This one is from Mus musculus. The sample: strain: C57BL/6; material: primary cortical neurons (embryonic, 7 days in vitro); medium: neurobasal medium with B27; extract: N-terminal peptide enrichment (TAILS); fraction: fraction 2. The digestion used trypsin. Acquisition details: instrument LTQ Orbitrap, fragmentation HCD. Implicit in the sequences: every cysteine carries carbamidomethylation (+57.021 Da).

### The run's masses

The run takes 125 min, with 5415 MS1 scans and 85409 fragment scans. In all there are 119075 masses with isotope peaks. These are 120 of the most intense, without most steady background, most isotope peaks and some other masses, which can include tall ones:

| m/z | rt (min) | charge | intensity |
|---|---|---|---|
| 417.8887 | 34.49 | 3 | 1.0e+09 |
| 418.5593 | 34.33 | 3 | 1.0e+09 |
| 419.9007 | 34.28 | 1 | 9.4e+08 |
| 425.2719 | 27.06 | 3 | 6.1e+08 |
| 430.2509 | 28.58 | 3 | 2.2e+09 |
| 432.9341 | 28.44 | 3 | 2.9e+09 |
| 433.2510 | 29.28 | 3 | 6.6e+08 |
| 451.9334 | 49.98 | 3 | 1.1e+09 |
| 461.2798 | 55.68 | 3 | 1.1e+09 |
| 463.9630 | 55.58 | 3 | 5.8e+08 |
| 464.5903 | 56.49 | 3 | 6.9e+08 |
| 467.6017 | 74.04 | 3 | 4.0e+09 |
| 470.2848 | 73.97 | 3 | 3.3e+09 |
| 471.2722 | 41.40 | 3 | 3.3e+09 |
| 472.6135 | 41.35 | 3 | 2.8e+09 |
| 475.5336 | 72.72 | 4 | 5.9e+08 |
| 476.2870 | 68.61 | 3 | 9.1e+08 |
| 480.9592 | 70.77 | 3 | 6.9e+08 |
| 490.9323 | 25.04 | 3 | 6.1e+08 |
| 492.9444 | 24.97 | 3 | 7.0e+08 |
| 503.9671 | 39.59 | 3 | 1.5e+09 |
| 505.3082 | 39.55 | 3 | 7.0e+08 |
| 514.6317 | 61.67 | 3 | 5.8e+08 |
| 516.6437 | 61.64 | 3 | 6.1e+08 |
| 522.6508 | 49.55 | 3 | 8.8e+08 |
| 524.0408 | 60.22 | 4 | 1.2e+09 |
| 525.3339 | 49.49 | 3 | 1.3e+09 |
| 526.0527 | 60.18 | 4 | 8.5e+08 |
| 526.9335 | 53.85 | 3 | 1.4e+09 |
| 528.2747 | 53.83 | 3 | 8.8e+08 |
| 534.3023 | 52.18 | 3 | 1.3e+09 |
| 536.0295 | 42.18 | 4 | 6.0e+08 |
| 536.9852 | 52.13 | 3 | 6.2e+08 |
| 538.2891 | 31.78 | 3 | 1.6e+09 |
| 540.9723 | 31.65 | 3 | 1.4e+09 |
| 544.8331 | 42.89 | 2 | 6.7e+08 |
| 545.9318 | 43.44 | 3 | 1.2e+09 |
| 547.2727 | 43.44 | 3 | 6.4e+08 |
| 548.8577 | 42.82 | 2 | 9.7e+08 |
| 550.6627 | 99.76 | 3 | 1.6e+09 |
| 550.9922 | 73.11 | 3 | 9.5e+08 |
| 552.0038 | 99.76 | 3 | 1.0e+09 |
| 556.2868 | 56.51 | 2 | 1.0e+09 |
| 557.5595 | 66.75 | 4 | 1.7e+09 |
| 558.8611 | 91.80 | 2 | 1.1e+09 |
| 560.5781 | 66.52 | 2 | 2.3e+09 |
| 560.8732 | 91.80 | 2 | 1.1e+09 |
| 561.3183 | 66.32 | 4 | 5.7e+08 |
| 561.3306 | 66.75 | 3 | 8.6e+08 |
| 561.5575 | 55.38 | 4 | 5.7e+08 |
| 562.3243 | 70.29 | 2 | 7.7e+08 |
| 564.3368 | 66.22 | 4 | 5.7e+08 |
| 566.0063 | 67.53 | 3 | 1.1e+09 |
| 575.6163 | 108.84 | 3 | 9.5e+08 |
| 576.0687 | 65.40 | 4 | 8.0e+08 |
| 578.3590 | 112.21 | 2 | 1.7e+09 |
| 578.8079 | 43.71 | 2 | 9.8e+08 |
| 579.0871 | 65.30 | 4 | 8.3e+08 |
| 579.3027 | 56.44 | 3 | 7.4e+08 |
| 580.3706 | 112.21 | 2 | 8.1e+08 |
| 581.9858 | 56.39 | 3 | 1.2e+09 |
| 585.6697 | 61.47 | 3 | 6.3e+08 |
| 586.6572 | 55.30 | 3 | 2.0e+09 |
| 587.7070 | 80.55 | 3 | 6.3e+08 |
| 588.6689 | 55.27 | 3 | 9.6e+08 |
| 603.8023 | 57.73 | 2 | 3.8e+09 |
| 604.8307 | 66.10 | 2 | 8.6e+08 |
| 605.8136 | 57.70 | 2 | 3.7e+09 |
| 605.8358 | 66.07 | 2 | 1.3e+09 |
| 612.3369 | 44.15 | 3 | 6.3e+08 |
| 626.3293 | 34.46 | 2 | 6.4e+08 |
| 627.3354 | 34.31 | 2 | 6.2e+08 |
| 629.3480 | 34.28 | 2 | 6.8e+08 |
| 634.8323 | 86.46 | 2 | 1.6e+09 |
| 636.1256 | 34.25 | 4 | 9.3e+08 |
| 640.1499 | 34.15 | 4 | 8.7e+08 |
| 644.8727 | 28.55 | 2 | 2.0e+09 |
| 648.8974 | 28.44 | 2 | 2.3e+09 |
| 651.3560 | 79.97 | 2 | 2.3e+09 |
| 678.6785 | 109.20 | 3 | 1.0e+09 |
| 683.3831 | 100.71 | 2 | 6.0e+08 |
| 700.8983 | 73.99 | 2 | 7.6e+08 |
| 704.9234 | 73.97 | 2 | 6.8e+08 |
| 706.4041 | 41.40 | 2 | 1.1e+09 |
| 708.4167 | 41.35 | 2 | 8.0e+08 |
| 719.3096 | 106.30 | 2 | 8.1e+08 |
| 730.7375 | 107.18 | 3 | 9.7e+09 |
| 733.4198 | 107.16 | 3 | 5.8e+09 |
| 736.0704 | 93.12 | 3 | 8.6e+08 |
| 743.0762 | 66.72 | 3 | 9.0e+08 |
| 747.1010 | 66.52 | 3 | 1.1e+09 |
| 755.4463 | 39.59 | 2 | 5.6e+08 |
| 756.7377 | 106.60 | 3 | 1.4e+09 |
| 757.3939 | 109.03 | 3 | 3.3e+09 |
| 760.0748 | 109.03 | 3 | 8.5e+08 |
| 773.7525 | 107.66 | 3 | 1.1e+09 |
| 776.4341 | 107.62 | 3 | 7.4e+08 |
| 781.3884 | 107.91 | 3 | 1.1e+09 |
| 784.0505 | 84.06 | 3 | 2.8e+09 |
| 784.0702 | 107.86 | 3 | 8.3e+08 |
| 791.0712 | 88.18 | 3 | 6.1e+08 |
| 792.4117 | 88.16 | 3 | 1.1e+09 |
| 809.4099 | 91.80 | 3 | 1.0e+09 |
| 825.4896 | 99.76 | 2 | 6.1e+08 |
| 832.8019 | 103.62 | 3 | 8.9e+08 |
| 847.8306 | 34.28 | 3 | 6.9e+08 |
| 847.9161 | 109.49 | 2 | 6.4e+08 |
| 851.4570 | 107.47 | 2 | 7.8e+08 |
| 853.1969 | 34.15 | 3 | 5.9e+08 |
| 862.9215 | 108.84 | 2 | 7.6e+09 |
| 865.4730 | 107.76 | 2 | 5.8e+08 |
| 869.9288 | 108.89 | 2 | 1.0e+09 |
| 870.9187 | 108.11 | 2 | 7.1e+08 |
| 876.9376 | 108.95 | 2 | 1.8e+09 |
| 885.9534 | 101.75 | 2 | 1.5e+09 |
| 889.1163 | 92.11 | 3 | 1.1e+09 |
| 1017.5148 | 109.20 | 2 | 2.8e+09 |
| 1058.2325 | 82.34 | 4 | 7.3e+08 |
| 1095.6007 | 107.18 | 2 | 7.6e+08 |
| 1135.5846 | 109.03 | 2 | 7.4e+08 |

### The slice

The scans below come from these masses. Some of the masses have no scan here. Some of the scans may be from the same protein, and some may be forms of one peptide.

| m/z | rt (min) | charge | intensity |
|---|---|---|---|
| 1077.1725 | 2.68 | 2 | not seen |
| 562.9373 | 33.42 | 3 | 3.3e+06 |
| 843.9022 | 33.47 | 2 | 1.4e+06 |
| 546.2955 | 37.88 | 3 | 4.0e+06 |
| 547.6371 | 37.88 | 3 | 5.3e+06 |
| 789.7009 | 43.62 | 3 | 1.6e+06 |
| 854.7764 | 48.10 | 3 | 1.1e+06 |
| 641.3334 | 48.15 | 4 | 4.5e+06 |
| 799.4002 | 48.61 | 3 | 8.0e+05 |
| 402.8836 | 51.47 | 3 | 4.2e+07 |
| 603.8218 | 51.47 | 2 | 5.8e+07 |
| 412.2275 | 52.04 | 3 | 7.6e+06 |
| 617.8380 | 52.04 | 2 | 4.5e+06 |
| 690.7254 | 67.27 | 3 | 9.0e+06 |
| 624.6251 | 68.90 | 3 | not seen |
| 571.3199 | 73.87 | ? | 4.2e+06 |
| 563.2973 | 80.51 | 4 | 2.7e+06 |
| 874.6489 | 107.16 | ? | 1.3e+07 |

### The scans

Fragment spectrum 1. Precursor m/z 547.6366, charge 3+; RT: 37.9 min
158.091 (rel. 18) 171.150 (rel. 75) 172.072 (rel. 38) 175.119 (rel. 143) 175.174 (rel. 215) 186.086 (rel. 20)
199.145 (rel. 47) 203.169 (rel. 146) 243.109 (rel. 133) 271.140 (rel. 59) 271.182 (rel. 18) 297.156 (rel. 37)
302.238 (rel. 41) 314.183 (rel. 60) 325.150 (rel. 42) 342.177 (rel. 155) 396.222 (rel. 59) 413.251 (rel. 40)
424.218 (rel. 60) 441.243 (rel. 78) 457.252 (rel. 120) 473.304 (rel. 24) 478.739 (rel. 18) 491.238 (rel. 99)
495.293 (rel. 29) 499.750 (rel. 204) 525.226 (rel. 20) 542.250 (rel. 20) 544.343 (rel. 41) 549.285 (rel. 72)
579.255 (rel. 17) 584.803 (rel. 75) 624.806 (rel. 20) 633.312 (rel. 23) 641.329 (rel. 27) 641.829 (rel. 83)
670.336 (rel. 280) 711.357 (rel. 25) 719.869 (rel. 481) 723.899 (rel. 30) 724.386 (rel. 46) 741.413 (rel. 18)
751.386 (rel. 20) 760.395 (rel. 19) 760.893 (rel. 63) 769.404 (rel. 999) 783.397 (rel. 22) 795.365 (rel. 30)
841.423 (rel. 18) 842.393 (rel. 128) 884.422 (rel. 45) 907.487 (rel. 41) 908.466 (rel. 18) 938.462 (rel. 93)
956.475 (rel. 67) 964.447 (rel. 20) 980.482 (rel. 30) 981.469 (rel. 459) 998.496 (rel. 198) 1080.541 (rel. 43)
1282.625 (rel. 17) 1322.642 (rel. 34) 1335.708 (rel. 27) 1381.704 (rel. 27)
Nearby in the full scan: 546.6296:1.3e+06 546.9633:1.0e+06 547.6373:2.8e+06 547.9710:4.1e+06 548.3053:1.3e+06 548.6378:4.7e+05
Ion assignments: 175.119 is y1 +R, 457.252 is y5, 741.413 is y8 +GAR, 998.496 is y10 +PC, 499.750 is y10^2+, 549.285 is y11^2+ +V, 584.803 is y12^2+ +A, 641.829 is y13^2+ +N, 670.336 is y14^2+ +G, 719.869 is y15^2+ +V, 769.404 is y16^2+ +V, 203.169 is b2 +[Dimethyl:2H(4)]-AV, 302.238 is b3 +V, 473.304 is b5 +GN, 544.343 is b6 +A, 158.091 is y1-NH3, 724.386 is y8-NH3, 884.422 is y9-NH3, 981.469 is y10-NH3, 491.238 is y10-NH3^2+, 1080.541 is y11-NH3, 633.312 is y13-NH3^2+, 1322.642 is y14-NH3, 711.357 is y15-NH3^2+, 760.893 is y16-NH3^2+, 175.174 is a2, 171.150 is internal-VV-CO, 172.072 is internal-GN, 186.086 is internal-NA, 199.145 is internal-VV, 243.109 is internal-GNA, 271.140 is internal-VGN, 342.177 is internal-VGNA, 542.250 is internal-PCGAR
Possible identities:
1. [Dimethyl:2H(4)]-AVVGNAVPCGARPGGAR (confidence 0.90)
Source protein: Endoplasmic reticulum transmembrane helix translocase (Atp13a1, Q9EPE9)

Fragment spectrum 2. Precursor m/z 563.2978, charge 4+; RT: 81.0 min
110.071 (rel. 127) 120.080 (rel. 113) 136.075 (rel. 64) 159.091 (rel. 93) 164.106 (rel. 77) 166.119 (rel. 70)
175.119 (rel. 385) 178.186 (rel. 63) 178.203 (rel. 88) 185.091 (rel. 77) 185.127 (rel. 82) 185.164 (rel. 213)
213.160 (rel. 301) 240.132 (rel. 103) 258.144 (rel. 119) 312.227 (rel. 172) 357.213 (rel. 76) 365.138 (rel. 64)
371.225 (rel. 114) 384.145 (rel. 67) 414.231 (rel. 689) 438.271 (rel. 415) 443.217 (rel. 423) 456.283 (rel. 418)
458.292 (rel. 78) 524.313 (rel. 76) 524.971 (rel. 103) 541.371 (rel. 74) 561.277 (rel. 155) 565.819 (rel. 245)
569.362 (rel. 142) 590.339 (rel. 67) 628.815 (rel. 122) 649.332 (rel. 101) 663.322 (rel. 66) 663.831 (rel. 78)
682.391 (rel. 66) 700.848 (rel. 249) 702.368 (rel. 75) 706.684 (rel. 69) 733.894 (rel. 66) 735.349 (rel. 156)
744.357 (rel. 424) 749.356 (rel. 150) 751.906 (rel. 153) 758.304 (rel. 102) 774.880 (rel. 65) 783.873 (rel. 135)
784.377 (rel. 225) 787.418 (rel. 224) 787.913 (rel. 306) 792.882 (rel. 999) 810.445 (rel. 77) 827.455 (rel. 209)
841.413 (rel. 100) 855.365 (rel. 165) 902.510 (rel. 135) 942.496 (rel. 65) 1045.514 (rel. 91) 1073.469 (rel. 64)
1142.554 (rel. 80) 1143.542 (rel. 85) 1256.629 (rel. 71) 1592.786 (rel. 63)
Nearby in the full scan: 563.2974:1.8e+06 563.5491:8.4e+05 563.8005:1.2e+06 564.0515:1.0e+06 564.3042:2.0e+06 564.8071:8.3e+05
Ion assignments: 175.119 is y1 +R, 443.217 is y3 +HM, 827.455 is y6 +LK[Dimethyl]D, 414.231 is y6^2+, 942.496 is y7 +D, 1256.629 is y9 +WQ, 628.815 is y9^2+, 700.848 is y11^2+ +GS, 744.357 is y12^2+ +S, 792.882 is y13^2+ +P, 841.413 is y14^2+ +P, 561.277 is y14^3+, 213.160 is b2 +VL, 312.227 is b3 +V, 456.283 is b5 +SG, 569.362 is b6 +L, 663.322 is y10-H2O^2+, 735.349 is y12-H2O^2+, 783.873 is y13-H2O^2+, 784.377 is y13-NH3^2+, 438.271 is b5-H2O, 185.164 is a2, 541.371 is a6, 185.091 is internal-PS, 240.132 is internal-SGL-H2O, 258.144 is internal-SGL, 357.213 is internal-LVSG, 110.071 is immonium H, 159.091 is immonium W
Possible identities:
1. VLVSGLPPSGSWQDLK[Dimethyl]DHMR (confidence 0.85)
Source protein: Serine/arginine-rich splicing factor 9 (Srsf9, Q9D0B0)

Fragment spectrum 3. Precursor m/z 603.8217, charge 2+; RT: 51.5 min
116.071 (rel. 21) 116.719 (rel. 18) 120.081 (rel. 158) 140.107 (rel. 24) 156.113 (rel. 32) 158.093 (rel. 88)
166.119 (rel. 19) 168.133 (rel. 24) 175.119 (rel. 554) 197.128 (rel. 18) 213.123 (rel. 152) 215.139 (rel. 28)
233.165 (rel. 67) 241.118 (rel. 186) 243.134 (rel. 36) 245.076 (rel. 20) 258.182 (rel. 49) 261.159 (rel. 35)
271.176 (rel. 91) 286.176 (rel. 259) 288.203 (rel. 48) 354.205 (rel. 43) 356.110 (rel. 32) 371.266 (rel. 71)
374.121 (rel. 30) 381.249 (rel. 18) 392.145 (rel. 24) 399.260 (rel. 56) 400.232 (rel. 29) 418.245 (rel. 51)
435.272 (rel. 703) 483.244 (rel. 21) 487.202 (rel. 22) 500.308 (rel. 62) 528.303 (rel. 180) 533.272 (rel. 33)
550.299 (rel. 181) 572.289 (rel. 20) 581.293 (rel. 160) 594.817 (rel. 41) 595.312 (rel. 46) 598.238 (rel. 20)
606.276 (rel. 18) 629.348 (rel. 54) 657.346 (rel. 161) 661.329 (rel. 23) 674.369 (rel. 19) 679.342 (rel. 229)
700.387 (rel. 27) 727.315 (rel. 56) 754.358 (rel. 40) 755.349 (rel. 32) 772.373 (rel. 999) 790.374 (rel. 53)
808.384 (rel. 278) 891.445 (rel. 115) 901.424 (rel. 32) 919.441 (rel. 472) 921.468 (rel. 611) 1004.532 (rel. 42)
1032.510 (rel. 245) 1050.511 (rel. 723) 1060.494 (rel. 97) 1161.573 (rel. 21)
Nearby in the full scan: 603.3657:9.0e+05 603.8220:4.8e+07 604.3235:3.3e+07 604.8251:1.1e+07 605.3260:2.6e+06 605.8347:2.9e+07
Ion assignments: 175.119 is y1 +R, 288.203 is y2 +I, 435.272 is y3 +F, 550.299 is y4 +D, 679.342 is y5 +E, 808.384 is y6 +E, 921.468 is y7 +L, 1050.511 is y8 +E, 286.176 is b2 +[Dimethyl]-KE, 399.260 is b3 +L, 528.303 is b4 +E, 657.346 is b5 +E, 772.373 is b6 +D, 919.441 is b7 +F, 158.093 is y1-NH3, 271.176 is y2-NH3, 418.245 is y3-NH3, 533.272 is y4-NH3, 661.329 is y5-H2O, 790.374 is y6-H2O, 381.249 is b3-H2O, 754.358 is b6-H2O, 755.349 is b6-NH3, 901.424 is b7-H2O, 258.182 is a2, 371.266 is a3, 500.308 is a4, 629.348 is a5, 891.445 is a7, 594.817 is precursor-H2O^2+, 595.312 is precursor-NH3^2+, 215.139 is internal-EL-CO, 233.165 is internal-FI-CO, 243.134 is internal-EL, 245.076 is internal-ED, 261.159 is internal-FI, 356.110 is internal-EED-H2O, 374.121 is internal-EED, 392.145 is internal-EDF, 487.202 is internal-LEED, 120.081 is immonium F
Possible identities:
1. [Dimethyl]-KELEEDFIR (confidence 0.85)
Source protein: Coactosin-like protein (Cotl1, Q9CQI6)

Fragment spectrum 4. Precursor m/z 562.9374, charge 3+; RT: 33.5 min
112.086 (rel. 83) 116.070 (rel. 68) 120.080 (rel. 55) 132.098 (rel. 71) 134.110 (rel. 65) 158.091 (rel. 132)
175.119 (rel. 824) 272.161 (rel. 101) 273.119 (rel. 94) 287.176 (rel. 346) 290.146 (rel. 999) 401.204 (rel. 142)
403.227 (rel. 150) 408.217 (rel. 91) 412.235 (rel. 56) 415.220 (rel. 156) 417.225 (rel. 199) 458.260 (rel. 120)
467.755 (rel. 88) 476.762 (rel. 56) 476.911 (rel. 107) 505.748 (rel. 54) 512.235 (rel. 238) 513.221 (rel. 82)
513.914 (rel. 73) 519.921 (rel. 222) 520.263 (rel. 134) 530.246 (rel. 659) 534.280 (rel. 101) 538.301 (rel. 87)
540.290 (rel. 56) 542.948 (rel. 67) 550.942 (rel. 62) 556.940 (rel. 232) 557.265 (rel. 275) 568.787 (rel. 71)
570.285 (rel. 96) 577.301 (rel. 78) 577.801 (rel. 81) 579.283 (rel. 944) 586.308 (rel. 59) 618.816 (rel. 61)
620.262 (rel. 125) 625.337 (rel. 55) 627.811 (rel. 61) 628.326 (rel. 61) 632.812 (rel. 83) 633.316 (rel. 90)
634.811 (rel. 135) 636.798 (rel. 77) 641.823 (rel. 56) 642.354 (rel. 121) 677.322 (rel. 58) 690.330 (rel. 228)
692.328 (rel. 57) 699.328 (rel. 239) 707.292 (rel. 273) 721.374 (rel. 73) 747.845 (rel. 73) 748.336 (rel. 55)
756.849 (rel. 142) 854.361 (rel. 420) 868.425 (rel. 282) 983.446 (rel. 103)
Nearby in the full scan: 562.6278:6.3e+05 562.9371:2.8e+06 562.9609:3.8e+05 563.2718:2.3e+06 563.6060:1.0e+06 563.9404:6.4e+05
Ion assignments: 175.119 is y1 +R, 290.146 is y2 +D, 620.262 is y5 +SQD, 707.292 is y6 +S, 854.361 is y7 +F, 505.748 is y8^2+ +K[Dimethyl], 579.283 is y9^2+ +F, 636.798 is y10^2+ +D, 476.911 is y11^3+ +K[Dimethyl], 519.921 is y12^3+ +E, 415.220 is b3 +EEK[Dimethyl], 530.246 is b4 +D, 677.322 is b5 +F, 417.225 is b6^2+ +K[Dimethyl], 534.280 is b8^2+ +FS, 641.823 is b10^2+ +SQ, 699.328 is b11^2+ +D, 756.849 is b12^2+ +D, 158.091 is y1-NH3, 273.119 is y2-NH3, 570.285 is y9-H2O^2+, 512.235 is b4-H2O, 513.221 is b4-NH3, 408.217 is b6-H2O^2+, 568.787 is b9-H2O^2+, 632.812 is b10-H2O^2+, 633.316 is b10-NH3^2+, 690.330 is b11-H2O^2+, 747.845 is b12-H2O^2+, 748.336 is b12-NH3^2+, 556.940 is precursor-H2O^3+, 557.265 is precursor-NH3^3+, 272.161 is internal-K[Dimethyl]D, 401.204 is internal-EK[Dimethyl]D, 538.301 is internal-FK[Dimethyl]FS, 112.086 is immonium R-NH3, 120.080 is immonium F
Possible identities:
1. EEK[Dimethyl]DFK[Dimethyl]FSSQDDR (confidence 0.85)
Source protein: Arginine/serine-rich protein PNISR (Pnisr, A2AJT4)

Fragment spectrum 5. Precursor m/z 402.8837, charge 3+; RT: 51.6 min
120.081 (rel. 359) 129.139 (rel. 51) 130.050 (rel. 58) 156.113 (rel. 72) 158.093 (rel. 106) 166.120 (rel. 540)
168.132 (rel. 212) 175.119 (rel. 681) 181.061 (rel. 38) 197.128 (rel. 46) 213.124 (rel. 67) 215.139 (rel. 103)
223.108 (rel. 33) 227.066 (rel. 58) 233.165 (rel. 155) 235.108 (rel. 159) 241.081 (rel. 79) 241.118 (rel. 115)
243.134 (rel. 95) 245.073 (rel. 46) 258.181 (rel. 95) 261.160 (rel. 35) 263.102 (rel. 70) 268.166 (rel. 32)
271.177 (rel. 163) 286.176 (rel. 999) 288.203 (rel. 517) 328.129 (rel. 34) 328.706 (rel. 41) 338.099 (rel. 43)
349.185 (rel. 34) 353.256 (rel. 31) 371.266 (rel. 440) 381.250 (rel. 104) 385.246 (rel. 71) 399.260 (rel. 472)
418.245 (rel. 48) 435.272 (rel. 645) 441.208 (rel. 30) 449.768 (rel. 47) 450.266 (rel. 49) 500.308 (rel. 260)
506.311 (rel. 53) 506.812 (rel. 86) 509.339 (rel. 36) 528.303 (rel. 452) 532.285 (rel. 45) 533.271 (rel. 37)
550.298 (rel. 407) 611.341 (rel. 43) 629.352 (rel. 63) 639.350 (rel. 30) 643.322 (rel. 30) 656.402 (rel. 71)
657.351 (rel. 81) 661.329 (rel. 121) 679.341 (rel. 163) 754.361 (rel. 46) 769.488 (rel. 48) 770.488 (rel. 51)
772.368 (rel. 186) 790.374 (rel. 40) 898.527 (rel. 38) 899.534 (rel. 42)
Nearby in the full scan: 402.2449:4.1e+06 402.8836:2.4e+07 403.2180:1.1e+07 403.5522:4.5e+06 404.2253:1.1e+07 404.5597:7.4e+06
The same neutral mass as scan 3, in a different charge state and at about the same time. A modification may sit on another residue here, which would move the fragments between the two sites. Shared peaks include that scan's b4, b5, b6, y1, y2, y3, y4 and y5.
Ion assignments: 175.119 is y1 +R, 288.203 is y2 +I, 435.272 is y3 +F, 550.298 is y4 +D, 679.341 is y5 +E, 286.176 is b2 +K[Dimethyl]E, 399.260 is b3 +L, 528.303 is b4 +E, 657.351 is b5 +E, 772.368 is b6 +D, 158.093 is y1-NH3, 271.177 is y2-NH3, 418.245 is y3-NH3, 532.285 is y4-H2O, 533.271 is y4-NH3, 661.329 is y5-H2O, 790.374 is y6-H2O, 268.166 is b2-H2O, 381.250 is b3-H2O, 754.361 is b6-H2O, 129.139 is a1, 258.181 is a2, 371.266 is a3, 500.308 is a4, 629.352 is a5, 215.139 is internal-EL-CO, 233.165 is internal-FI-CO, 235.108 is internal-DF-CO, 243.134 is internal-EL, 261.160 is internal-FI, 263.102 is internal-DF, 120.081 is immonium F
Possible identities:
1. K[Dimethyl]ELEEDFIR (confidence 0.85)
Source protein: Coactosin-like protein (Cotl1, Q9CQI6)

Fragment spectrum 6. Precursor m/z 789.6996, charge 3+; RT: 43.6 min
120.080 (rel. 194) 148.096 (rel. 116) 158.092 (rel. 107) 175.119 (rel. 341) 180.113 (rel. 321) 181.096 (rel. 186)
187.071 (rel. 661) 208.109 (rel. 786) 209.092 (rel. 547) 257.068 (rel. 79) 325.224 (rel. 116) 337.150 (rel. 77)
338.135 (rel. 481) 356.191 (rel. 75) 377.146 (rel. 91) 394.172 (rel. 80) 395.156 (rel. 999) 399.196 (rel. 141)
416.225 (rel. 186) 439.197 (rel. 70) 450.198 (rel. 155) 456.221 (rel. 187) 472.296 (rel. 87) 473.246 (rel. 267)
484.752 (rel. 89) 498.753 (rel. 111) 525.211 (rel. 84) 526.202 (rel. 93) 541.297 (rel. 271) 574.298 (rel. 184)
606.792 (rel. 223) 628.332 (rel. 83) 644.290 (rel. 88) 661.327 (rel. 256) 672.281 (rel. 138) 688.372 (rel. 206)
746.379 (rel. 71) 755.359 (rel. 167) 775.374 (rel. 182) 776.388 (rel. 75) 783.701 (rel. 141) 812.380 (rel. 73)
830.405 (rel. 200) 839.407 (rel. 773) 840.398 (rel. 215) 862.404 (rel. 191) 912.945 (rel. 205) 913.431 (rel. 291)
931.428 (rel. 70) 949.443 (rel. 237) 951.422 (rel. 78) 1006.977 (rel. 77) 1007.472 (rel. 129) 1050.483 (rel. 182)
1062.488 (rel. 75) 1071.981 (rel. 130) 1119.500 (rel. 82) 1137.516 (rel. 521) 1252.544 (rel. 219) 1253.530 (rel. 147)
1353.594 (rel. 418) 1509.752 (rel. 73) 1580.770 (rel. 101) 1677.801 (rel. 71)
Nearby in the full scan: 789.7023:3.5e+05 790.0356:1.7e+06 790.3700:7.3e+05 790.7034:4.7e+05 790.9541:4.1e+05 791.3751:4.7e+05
Ion assignments: 175.119 is y1 +R, 416.225 is y4 +PSG, 473.246 is y5 +G, 574.298 is y6 +T, 661.327 is y7 +S, 775.374 is y8 +N, 862.404 is y9 +S, 949.443 is y10 +S, 1050.483 is y11 +T, 1137.516 is y12 +S, 1252.544 is y13 +D, 1353.594 is y14 +T, 755.359 is y15^2+ +K[Dimethyl], 1580.770 is y16 +A, 1677.801 is y17 +P, 839.407 is y17^2+, 912.945 is y18^2+ +F, 1006.977 is y20^2+ +GM, 158.092 is y1-NH3, 399.196 is y4-NH3, 456.221 is y5-NH3, 644.290 is y7-NH3, 931.428 is y10-H2O, 1119.500 is y12-H2O, 830.405 is y17-H2O^2+, 1062.488 is y21-H2O^2+, 208.109 is b2-H2O, 209.092 is b2-NH3, 337.150 is b3-H2O, 338.135 is b3-NH3, 394.172 is b4-H2O, 395.156 is b4-NH3, 525.211 is b5-H2O, 526.202 is b5-NH3, 672.281 is b6-H2O, 498.753 is b9-H2O^2+, 606.792 is b11-H2O^2+, 783.701 is precursor-H2O^3+, 187.071 is internal-EG, 325.224 is internal-PAK[Dimethyl], 472.296 is internal-FPAK[Dimethyl], 541.297 is internal-PAK[Dimethyl]TD, 628.332 is internal-PAK[Dimethyl]TDS, 120.080 is immonium F, 1007.472 is y20^2+ isotope
Possible identities:
1. QPEGMFPAK[Dimethyl]TDSTSSNSTGPSGR (confidence 0.90)
Source protein: G protein-regulated inducer of neurite outgrowth 1 (Gprin1, Q3UNH4)

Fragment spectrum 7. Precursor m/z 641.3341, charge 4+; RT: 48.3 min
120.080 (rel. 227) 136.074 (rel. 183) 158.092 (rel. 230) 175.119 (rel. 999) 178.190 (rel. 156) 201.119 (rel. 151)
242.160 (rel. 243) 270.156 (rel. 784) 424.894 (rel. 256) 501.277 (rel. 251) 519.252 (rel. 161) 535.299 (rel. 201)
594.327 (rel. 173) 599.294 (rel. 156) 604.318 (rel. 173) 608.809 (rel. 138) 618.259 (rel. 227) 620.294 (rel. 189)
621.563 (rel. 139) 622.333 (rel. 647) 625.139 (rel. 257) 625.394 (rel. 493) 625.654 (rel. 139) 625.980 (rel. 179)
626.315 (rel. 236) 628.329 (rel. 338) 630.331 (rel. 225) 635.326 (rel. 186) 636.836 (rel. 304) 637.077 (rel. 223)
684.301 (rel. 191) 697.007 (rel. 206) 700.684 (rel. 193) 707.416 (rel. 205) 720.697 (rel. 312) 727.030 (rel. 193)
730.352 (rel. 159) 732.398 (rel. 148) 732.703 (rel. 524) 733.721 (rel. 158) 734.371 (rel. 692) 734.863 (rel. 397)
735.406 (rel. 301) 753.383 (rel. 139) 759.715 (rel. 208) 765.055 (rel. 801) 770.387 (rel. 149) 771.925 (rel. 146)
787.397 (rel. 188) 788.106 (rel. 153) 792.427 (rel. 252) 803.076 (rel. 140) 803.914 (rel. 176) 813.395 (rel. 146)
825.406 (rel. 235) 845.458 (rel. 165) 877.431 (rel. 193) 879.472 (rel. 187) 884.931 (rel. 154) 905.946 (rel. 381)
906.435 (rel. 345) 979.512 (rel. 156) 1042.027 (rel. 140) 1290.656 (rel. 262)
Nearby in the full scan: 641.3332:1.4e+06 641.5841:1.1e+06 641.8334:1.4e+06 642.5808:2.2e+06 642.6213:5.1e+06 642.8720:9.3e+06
Ion assignments: 175.119 is y1 +R, 845.458 is y8, 501.277 is y9^2+ +R, 636.836 is y11^2+ +RD, 424.894 is y11^3+, 732.703 is y21^3+, 765.055 is y22^3+ +P, 270.156 is b2 +[Acetyl]-AR, 535.299 is b5 +PPA, 622.333 is b6 +S, 735.406 is b7 +L, 792.427 is b8 +G, 879.472 is b9 +S, 1290.656 is b13, 635.326 is b18^3+, 697.007 is b20^3+ +AN, 158.092 is y1-NH3, 628.329 is y11-NH3^2+, 734.371 is y13-NH3^2+, 877.431 is y16-NH3^2+, 905.946 is y17-NH3^2+, 604.318 is b6-H2O, 242.160 is a2, 707.416 is a7, 637.077 is precursor-NH3^4+
Possible identities:
1. [Acetyl]-ARPPASLGSQAPDRDRGEANVVTR (confidence 0.99)
Source protein: Protein C3orf33 homolog (Q8BN57)

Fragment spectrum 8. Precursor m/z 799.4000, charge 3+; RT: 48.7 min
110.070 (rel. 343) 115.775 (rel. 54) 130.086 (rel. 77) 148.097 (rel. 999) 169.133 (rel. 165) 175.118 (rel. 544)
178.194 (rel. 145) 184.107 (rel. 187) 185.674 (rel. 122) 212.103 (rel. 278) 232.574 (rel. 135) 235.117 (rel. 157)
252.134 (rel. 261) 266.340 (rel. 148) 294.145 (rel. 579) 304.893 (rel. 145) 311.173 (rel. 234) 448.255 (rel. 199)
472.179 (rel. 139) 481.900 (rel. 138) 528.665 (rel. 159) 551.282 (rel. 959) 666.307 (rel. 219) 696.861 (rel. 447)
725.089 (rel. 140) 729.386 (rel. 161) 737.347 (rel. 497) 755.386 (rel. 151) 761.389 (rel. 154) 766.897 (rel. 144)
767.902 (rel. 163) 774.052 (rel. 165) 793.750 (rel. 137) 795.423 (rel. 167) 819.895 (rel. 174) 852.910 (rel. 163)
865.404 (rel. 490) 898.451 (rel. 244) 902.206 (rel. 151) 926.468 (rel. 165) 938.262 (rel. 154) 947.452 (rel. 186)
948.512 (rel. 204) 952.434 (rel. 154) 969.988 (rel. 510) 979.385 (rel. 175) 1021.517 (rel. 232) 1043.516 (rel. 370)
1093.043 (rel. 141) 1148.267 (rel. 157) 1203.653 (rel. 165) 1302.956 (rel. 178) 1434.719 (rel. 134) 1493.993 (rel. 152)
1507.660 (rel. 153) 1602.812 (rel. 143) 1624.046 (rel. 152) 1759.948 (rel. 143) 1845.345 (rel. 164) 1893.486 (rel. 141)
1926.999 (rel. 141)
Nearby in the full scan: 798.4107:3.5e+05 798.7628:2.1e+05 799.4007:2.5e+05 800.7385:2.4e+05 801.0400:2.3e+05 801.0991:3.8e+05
Ion assignments: 175.118 is y1 +R, 551.282 is y5, 666.307 is y6 +D, 737.347 is y7 +A, 865.404 is y8 +Q, 1021.517 is y9 +K[Dimethyl], 696.861 is y13^2+, 819.895 is y15^2+ +MD, 926.468 is y17^2+ +GK[Dimethyl], 969.988 is y18^2+ +S, 1043.516 is y19^2+ +F, 1093.043 is y20^2+ +V, 761.389 is y21^3+ +P, 212.103 is b2 +NP, 311.173 is b3 +V, 1203.653 is y11-H2O, 294.145 is b3-NH3, 184.107 is a2, 448.255 is internal-FSGK[Dimethyl]
Possible identities:
1. NPVFSGK[Dimethyl]MDGNSLK[Dimethyl]QADSTSTR (confidence 0.85)
Source protein: G protein-regulated inducer of neurite outgrowth 1 (Gprin1, Q3UNH4)

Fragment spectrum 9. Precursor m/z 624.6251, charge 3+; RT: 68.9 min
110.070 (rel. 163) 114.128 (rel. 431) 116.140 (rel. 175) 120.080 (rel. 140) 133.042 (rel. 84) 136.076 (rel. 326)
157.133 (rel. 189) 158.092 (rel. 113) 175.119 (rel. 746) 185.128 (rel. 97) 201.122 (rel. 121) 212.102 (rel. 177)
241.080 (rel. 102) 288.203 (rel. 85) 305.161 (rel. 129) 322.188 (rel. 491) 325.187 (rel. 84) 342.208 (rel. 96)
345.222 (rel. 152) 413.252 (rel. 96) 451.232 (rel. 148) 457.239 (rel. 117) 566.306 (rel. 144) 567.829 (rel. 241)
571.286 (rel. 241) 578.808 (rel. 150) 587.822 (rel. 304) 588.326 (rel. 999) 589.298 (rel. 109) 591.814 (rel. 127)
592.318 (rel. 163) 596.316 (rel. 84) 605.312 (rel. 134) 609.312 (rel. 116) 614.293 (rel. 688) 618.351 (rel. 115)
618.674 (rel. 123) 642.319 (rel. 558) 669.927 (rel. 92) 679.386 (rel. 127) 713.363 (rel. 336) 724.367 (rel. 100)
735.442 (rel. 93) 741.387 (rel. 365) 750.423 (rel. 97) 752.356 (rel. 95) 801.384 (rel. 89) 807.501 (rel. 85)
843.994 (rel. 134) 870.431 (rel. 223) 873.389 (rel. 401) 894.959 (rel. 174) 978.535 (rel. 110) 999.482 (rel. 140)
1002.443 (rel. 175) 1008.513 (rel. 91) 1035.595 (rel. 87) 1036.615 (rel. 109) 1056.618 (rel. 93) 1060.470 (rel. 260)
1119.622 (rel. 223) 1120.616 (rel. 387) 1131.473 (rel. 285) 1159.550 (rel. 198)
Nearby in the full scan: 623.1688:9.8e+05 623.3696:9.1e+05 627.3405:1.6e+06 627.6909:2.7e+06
Ion assignments: 175.119 is y1 +R, 322.188 is y2 +F, 451.232 is y3 +E, 614.293 is y4 +Y, 713.363 is y5 +V, 873.389 is y6 +C, 1002.443 is y7 +E, 1131.473 is y8 +E, 457.239 is b4, 571.286 is b5 +N, 642.319 is b6 +A, 741.387 is b7 +V, 870.431 is b8 +E, 999.482 is b9 +E, 158.092 is y1-NH3, 305.161 is y2-NH3, 724.367 is b7-NH3, 413.252 is internal-AK[Dimethyl]NA, 120.080 is immonium F, 133.042 is immonium C(cam), 136.076 is immonium Y
Possible identities:
1. NDAK[Dimethyl]NAVEECVYEFR (confidence 0.75)
Source protein: Heat shock protein 105 kDa (Hsph1, Q61699), if the peptide is right

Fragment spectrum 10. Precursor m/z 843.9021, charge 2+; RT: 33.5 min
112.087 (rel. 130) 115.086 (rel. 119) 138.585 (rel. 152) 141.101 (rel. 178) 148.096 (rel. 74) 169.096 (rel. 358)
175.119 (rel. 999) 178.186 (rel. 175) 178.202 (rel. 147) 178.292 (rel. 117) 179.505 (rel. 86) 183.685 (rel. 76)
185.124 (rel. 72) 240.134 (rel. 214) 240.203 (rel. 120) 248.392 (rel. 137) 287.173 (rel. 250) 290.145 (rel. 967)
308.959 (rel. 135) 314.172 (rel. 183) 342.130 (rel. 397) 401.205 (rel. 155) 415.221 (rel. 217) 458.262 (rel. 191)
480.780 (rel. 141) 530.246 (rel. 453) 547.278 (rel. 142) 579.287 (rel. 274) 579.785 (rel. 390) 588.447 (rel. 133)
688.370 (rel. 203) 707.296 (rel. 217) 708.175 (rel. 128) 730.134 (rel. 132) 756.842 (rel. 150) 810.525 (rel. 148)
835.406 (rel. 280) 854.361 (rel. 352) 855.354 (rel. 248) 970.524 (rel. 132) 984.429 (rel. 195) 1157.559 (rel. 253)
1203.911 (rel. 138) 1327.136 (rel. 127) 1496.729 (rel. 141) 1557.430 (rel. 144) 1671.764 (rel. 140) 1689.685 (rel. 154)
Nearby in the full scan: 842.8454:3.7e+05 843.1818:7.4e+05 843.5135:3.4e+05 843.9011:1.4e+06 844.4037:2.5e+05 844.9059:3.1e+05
The same neutral mass as scan 4, in a different charge state and at about the same time. The peaks in common include scan 4's b3, b4, b12^2+, y1, y2, y6, y7 and y9^2+.
Ion assignments: 175.119 is y1 +R, 290.145 is y2 +D, 707.296 is y6, 854.361 is y7 +F, 1157.559 is y9 +FK[Dimethyl], 579.287 is y9^2+, 415.221 is b3 +EEK[Dimethyl], 530.246 is b4 +D, 756.842 is b12^2+, 401.205 is internal-EK[Dimethyl]D, 112.087 is immonium R-NH3, 579.785 is y9^2+ isotope
Possible identities:
1. EEK[Dimethyl]DFK[Dimethyl]FSSQDDR (confidence 0.85)
Source protein: Arginine/serine-rich protein PNISR (Pnisr, A2AJT4)

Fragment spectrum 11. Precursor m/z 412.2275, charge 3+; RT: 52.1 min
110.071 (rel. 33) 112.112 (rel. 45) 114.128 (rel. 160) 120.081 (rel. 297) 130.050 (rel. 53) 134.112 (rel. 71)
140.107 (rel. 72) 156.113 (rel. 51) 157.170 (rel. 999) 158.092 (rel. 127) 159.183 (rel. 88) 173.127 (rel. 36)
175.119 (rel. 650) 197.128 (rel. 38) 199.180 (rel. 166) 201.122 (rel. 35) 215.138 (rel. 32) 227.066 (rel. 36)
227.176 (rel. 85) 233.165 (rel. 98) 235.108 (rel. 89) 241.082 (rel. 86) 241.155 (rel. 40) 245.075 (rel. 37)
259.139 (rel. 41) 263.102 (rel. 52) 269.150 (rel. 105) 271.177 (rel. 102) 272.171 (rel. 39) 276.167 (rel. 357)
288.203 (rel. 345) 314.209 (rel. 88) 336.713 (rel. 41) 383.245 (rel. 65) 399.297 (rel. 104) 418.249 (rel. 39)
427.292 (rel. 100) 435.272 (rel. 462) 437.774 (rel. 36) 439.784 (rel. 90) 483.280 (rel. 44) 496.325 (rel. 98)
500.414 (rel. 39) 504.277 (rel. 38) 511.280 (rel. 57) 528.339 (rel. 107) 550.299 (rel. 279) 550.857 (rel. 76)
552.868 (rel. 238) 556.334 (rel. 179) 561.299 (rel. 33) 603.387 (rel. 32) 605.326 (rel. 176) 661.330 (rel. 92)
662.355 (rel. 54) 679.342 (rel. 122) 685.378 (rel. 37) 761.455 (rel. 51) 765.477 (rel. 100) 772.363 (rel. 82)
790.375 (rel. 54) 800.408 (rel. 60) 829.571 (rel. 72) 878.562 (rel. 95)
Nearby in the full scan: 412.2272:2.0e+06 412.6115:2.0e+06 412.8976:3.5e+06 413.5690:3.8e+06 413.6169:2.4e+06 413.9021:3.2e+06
Compared with scan 5, the neutral mass is about 28.03 Da heavier. The peaks in common include scan 5's y1, y2, y3, y4 and y5. Moved by the same mass: scan 5's b2 to 314.209, b3 to 427.292, b4 to 556.334, b5 to 685.378, b6 to 800.408.
Ion assignments: 175.119 is y1 +R, 288.203 is y2 +I, 435.272 is y3 +F, 550.299 is y4 +D, 679.342 is y5 +E, 314.209 is b2 +[Dimethyl]-K[Dimethyl]E, 427.292 is b3 +L, 556.334 is b4 +E, 685.378 is b5 +E, 800.408 is b6 +D, 158.092 is y1-NH3, 271.177 is y2-NH3, 418.249 is y3-NH3, 661.330 is y5-H2O, 790.375 is y6-H2O, 157.170 is a1, 399.297 is a3, 528.339 is a4, 227.066 is internal-ED-H2O, 235.108 is internal-DF-CO, 245.075 is internal-ED, 263.102 is internal-DF, 120.081 is immonium F
Possible identities:
1. [Dimethyl]-K[Dimethyl]ELEEDFIR (confidence 0.90)
Source protein: Coactosin-like protein (Cotl1, Q9CQI6)

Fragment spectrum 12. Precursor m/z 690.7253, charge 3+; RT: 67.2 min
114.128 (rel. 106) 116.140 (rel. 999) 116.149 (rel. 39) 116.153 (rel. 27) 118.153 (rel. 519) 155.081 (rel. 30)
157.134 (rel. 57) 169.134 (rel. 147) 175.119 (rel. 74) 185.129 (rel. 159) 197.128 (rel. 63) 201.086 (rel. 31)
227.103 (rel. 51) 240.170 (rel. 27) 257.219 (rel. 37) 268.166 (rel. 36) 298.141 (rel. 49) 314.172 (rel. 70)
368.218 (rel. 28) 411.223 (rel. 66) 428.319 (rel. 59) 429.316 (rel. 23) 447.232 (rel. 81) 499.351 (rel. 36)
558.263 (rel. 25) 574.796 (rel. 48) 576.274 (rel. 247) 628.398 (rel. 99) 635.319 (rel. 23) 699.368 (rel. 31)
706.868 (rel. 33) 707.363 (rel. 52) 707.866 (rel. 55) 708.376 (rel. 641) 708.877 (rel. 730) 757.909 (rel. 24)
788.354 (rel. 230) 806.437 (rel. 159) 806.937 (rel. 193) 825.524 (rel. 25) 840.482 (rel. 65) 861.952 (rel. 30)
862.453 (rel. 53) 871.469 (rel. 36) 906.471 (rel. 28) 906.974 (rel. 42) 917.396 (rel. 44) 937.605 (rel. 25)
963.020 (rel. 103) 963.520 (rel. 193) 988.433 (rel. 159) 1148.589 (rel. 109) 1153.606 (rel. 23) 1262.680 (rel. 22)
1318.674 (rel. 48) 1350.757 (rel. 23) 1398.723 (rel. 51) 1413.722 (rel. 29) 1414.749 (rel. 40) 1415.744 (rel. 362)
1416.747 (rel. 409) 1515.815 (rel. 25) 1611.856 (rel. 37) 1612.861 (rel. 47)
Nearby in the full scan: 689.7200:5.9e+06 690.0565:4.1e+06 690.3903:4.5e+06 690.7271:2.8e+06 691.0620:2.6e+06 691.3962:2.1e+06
Ion assignments: 175.119 is y1 +R, 447.232 is y4 +SNA, 576.274 is y5 +E, 788.354 is y7 +PD, 917.396 is y8 +E, 988.433 is y9 +A, 1148.589 is y10 +K[Dimethyl:2H(4)], 574.796 is y10^2+, 1415.744 is y13 +PGI, 708.376 is y13^2+, 757.909 is y14^2+ +V, 1611.856 is y15 +P, 806.437 is y15^2+, 906.471 is y17^2+ +AE, 963.020 is y18^2+ +L, 558.263 is y5-H2O, 1398.723 is y13-NH3, 699.368 is y13-H2O^2+, 861.952 is y16-H2O^2+, 118.153 is a1, 155.081 is internal-PG, 157.134 is internal-LA-CO, 169.134 is internal-PV-CO, 185.129 is internal-LA, 197.128 is internal-PV, 201.086 is internal-AE, 227.103 is internal-EP, 268.166 is internal-PGI, 298.141 is internal-AEP, 314.172 is internal-LAE, 411.223 is internal-LAEP, 428.319 is internal-PGIK[Dimethyl:2H(4)], 499.351 is internal-PGIK[Dimethyl:2H(4)]A, 628.398 is internal-PGIK[Dimethyl:2H(4)]AE, 708.877 is y13^2+ isotope, 806.937 is y15^2+ isotope, 862.453 is y16-H2O^2+ isotope, 906.974 is y17^2+ isotope, 963.520 is y18^2+ isotope, 1416.747 is y13 isotope, 1612.861 is y15 isotope
Possible identities:
1. [Dimethyl:2H(4)]-LLAEPVPGIK[Dimethyl:2H(4)]AEPDESNAR (confidence 0.90)
Source protein: Ubiquitin-conjugating enzyme E2 N (Ube2n, P61089)

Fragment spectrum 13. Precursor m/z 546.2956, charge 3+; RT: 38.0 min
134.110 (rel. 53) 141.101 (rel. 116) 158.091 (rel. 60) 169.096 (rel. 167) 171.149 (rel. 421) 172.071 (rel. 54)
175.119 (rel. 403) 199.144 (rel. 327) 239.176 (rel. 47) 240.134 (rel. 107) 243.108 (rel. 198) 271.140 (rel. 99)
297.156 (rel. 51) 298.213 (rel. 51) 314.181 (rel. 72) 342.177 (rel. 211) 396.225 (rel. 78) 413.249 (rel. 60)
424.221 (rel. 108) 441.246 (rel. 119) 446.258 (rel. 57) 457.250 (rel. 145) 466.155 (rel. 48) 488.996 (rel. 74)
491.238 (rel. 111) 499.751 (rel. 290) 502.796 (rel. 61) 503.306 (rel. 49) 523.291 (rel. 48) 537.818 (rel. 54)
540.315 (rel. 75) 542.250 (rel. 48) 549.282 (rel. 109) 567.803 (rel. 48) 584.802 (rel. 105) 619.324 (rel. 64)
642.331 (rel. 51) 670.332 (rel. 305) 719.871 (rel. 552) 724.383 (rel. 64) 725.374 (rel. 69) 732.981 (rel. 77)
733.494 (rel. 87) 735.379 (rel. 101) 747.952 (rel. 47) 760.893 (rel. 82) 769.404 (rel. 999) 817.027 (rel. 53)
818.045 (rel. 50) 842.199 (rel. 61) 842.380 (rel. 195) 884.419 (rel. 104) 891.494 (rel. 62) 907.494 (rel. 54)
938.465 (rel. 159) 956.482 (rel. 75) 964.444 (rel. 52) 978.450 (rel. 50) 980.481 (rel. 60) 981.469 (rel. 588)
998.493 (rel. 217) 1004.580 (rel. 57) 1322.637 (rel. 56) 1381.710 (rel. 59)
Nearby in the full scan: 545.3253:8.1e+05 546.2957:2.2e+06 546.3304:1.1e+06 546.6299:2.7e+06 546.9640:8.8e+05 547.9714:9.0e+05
Against scan 1, the neutral mass is about 4.02 Da lighter. Shared peaks include scan 1's y5, y10, y10^2+, y11^2+, y12^2+, y14^2+, y15^2+ and y16^2+. Shifted by that mass: that scan's b2 to 199.144, b3 to 298.213, b6 to 540.315.
Ion assignments: 175.119 is y1 +R, 457.250 is y5, 998.493 is y10, 499.751 is y10^2+, 549.282 is y11^2+ +V, 584.802 is y12^2+ +A, 670.332 is y14^2+ +GN, 719.871 is y15^2+ +V, 769.404 is y16^2+ +V, 199.144 is b2 +[Dimethyl]-AV, 298.213 is b3 +V, 540.315 is b6 +GNA, 158.091 is y1-NH3, 724.383 is y8-NH3, 884.419 is y9-NH3, 981.469 is y10-NH3, 491.238 is y10-NH3^2+, 1322.637 is y14-NH3, 760.893 is y16-NH3^2+, 523.291 is b6-NH3, 171.149 is a2, 172.071 is internal-GN, 243.108 is internal-GNA, 271.140 is internal-VGN, 342.177 is internal-VGNA, 542.250 is internal-PCGAR
Possible identities:
1. [Dimethyl]-AVVGNAVPCGARPGGAR (confidence 0.90)
Source protein: Endoplasmic reticulum transmembrane helix translocase (Atp13a1, Q9EPE9)

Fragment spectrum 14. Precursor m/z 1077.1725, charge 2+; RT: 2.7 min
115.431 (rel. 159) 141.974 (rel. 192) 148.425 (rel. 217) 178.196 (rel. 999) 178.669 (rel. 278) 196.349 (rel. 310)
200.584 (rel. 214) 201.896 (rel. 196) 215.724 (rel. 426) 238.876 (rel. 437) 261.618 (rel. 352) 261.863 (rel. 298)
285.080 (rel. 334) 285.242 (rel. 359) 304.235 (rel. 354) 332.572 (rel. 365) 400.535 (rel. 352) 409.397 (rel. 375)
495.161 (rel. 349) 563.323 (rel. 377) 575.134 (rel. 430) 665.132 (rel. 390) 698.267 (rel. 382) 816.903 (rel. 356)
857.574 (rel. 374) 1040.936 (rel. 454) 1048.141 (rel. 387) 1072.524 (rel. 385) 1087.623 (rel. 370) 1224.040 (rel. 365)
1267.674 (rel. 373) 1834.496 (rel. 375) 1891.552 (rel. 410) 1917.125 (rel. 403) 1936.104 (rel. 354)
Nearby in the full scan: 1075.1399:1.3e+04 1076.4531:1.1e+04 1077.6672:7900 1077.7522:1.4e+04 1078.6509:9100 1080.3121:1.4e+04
Ion assignments: no ion series assigned
Possible identities: unidentified

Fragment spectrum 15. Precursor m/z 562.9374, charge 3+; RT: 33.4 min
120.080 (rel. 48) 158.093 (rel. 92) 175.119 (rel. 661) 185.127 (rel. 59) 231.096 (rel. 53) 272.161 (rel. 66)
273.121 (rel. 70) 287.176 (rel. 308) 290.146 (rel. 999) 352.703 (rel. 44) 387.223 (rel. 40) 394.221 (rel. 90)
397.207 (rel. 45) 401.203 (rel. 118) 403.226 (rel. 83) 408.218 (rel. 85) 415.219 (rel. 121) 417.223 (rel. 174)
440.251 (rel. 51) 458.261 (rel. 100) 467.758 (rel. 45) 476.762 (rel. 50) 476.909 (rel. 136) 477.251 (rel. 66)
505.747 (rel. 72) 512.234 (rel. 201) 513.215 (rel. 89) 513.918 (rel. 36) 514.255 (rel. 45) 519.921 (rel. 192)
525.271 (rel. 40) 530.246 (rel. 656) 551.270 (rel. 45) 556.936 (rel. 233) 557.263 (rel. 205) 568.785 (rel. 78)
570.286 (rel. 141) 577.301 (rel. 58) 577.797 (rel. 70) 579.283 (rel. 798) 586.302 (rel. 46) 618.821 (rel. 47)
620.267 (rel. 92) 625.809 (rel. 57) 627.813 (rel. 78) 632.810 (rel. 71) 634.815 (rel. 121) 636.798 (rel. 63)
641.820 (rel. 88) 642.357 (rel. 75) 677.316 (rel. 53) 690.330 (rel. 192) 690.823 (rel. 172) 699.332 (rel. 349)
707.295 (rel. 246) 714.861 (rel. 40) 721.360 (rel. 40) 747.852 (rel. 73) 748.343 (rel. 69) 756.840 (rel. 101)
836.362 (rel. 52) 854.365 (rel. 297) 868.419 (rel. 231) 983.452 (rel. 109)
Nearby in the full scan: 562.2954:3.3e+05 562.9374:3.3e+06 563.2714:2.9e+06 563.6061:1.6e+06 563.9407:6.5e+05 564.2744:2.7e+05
The same precursor as scan 4 and at about the same time. Recurring here: scan 4's y5, y6, y7, y8^2+, y9^2+, y10^2+, y11^3+ and y12^3+.
Ion assignments: 175.119 is y1 +R, 290.146 is y2 +D, 620.267 is y5 +SQD, 707.295 is y6 +S, 854.365 is y7 +F, 505.747 is y8^2+ +K[Dimethyl], 579.283 is y9^2+ +F, 636.798 is y10^2+ +D, 714.861 is y11^2+ +K[Dimethyl], 476.909 is y11^3+, 519.921 is y12^3+ +E, 415.219 is b3 +EEK[Dimethyl], 530.246 is b4 +D, 677.316 is b5 +F, 417.223 is b6^2+ +K[Dimethyl], 577.797 is b9^2+ +FSS, 641.820 is b10^2+ +Q, 699.332 is b11^2+ +D, 756.840 is b12^2+ +D, 158.093 is y1-NH3, 273.121 is y2-NH3, 836.362 is y7-H2O, 397.207 is b3-H2O, 512.234 is b4-H2O, 513.215 is b4-NH3, 408.218 is b6-H2O^2+, 525.271 is b8-H2O^2+, 568.785 is b9-H2O^2+, 632.810 is b10-H2O^2+, 690.330 is b11-H2O^2+, 690.823 is b11-NH3^2+, 231.096 is a2, 387.223 is a3, 556.936 is precursor-H2O^3+, 557.263 is precursor-NH3^3+, 272.161 is internal-K[Dimethyl]D, 401.203 is internal-EK[Dimethyl]D, 120.080 is immonium F
Possible identities:
1. EEK[Dimethyl]DFK[Dimethyl]FSSQDDR (confidence 0.90)
Source protein: Arginine/serine-rich protein PNISR (Pnisr, A2AJT4)

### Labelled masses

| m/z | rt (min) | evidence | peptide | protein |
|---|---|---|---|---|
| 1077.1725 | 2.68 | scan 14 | unlabelled | - |
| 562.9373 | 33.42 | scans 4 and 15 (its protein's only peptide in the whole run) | EEK[Dimethyl]DFK[Dimethyl]FSSQDDR | Pnisr (rests on one peptide) |
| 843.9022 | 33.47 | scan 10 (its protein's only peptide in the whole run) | EEK[Dimethyl]DFK[Dimethyl]FSSQDDR | Pnisr (rests on one peptide) |
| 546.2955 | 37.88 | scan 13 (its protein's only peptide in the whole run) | [Dimethyl]-AVVGNAVPCGARPGGAR | Atp13a1 (rests on one peptide) |
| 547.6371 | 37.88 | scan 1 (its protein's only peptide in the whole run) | [Dimethyl:2H(4)]-AVVGNAVPCGARPGGAR | Atp13a1 (rests on one peptide) |
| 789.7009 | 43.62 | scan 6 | QPEGMFPAK[Dimethyl]TDSTSSNSTGPSGR | Gprin1 |
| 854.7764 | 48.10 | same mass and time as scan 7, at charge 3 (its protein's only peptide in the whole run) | [Acetyl]-ARPPASLGSQAPDRDRGEANVVTR | Protein C3orf33 homolog (Q8BN57) (rests on one peptide) |
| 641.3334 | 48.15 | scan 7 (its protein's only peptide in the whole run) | [Acetyl]-ARPPASLGSQAPDRDRGEANVVTR | Protein C3orf33 homolog (Q8BN57) (rests on one peptide) |
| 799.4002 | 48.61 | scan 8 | NPVFSGK[Dimethyl]MDGNSLK[Dimethyl]QADSTSTR | Gprin1 |
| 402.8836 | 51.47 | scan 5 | K[Dimethyl]ELEEDFIR | Cotl1 |
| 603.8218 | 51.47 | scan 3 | [Dimethyl]-KELEEDFIR | Cotl1 |
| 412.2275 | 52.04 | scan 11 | [Dimethyl]-K[Dimethyl]ELEEDFIR | Cotl1 |
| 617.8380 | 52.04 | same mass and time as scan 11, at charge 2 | [Dimethyl]-K[Dimethyl]ELEEDFIR | Cotl1 |
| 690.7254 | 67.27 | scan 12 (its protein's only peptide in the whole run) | [Dimethyl:2H(4)]-LLAEPVPGIK[Dimethyl:2H(4)]AEPDESNAR | Ube2n (rests on one peptide) |
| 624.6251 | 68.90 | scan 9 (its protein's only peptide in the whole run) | NDAK[Dimethyl]NAVEECVYEFR (uncertain) | Hsph1, if the peptide is right (rests on one peptide) |
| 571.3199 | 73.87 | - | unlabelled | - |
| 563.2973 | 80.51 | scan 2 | VLVSGLPPSGSWQDLK[Dimethyl]DHMR | Srsf9 |
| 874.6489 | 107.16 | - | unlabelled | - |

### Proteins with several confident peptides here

- Scans 6 and 8: 2 peptides of G protein-regulated inducer of neurite outgrowth 1 (Gprin1, Q3UNH4). These scans cover residues 99-120 and 334-356 of its 932 residues.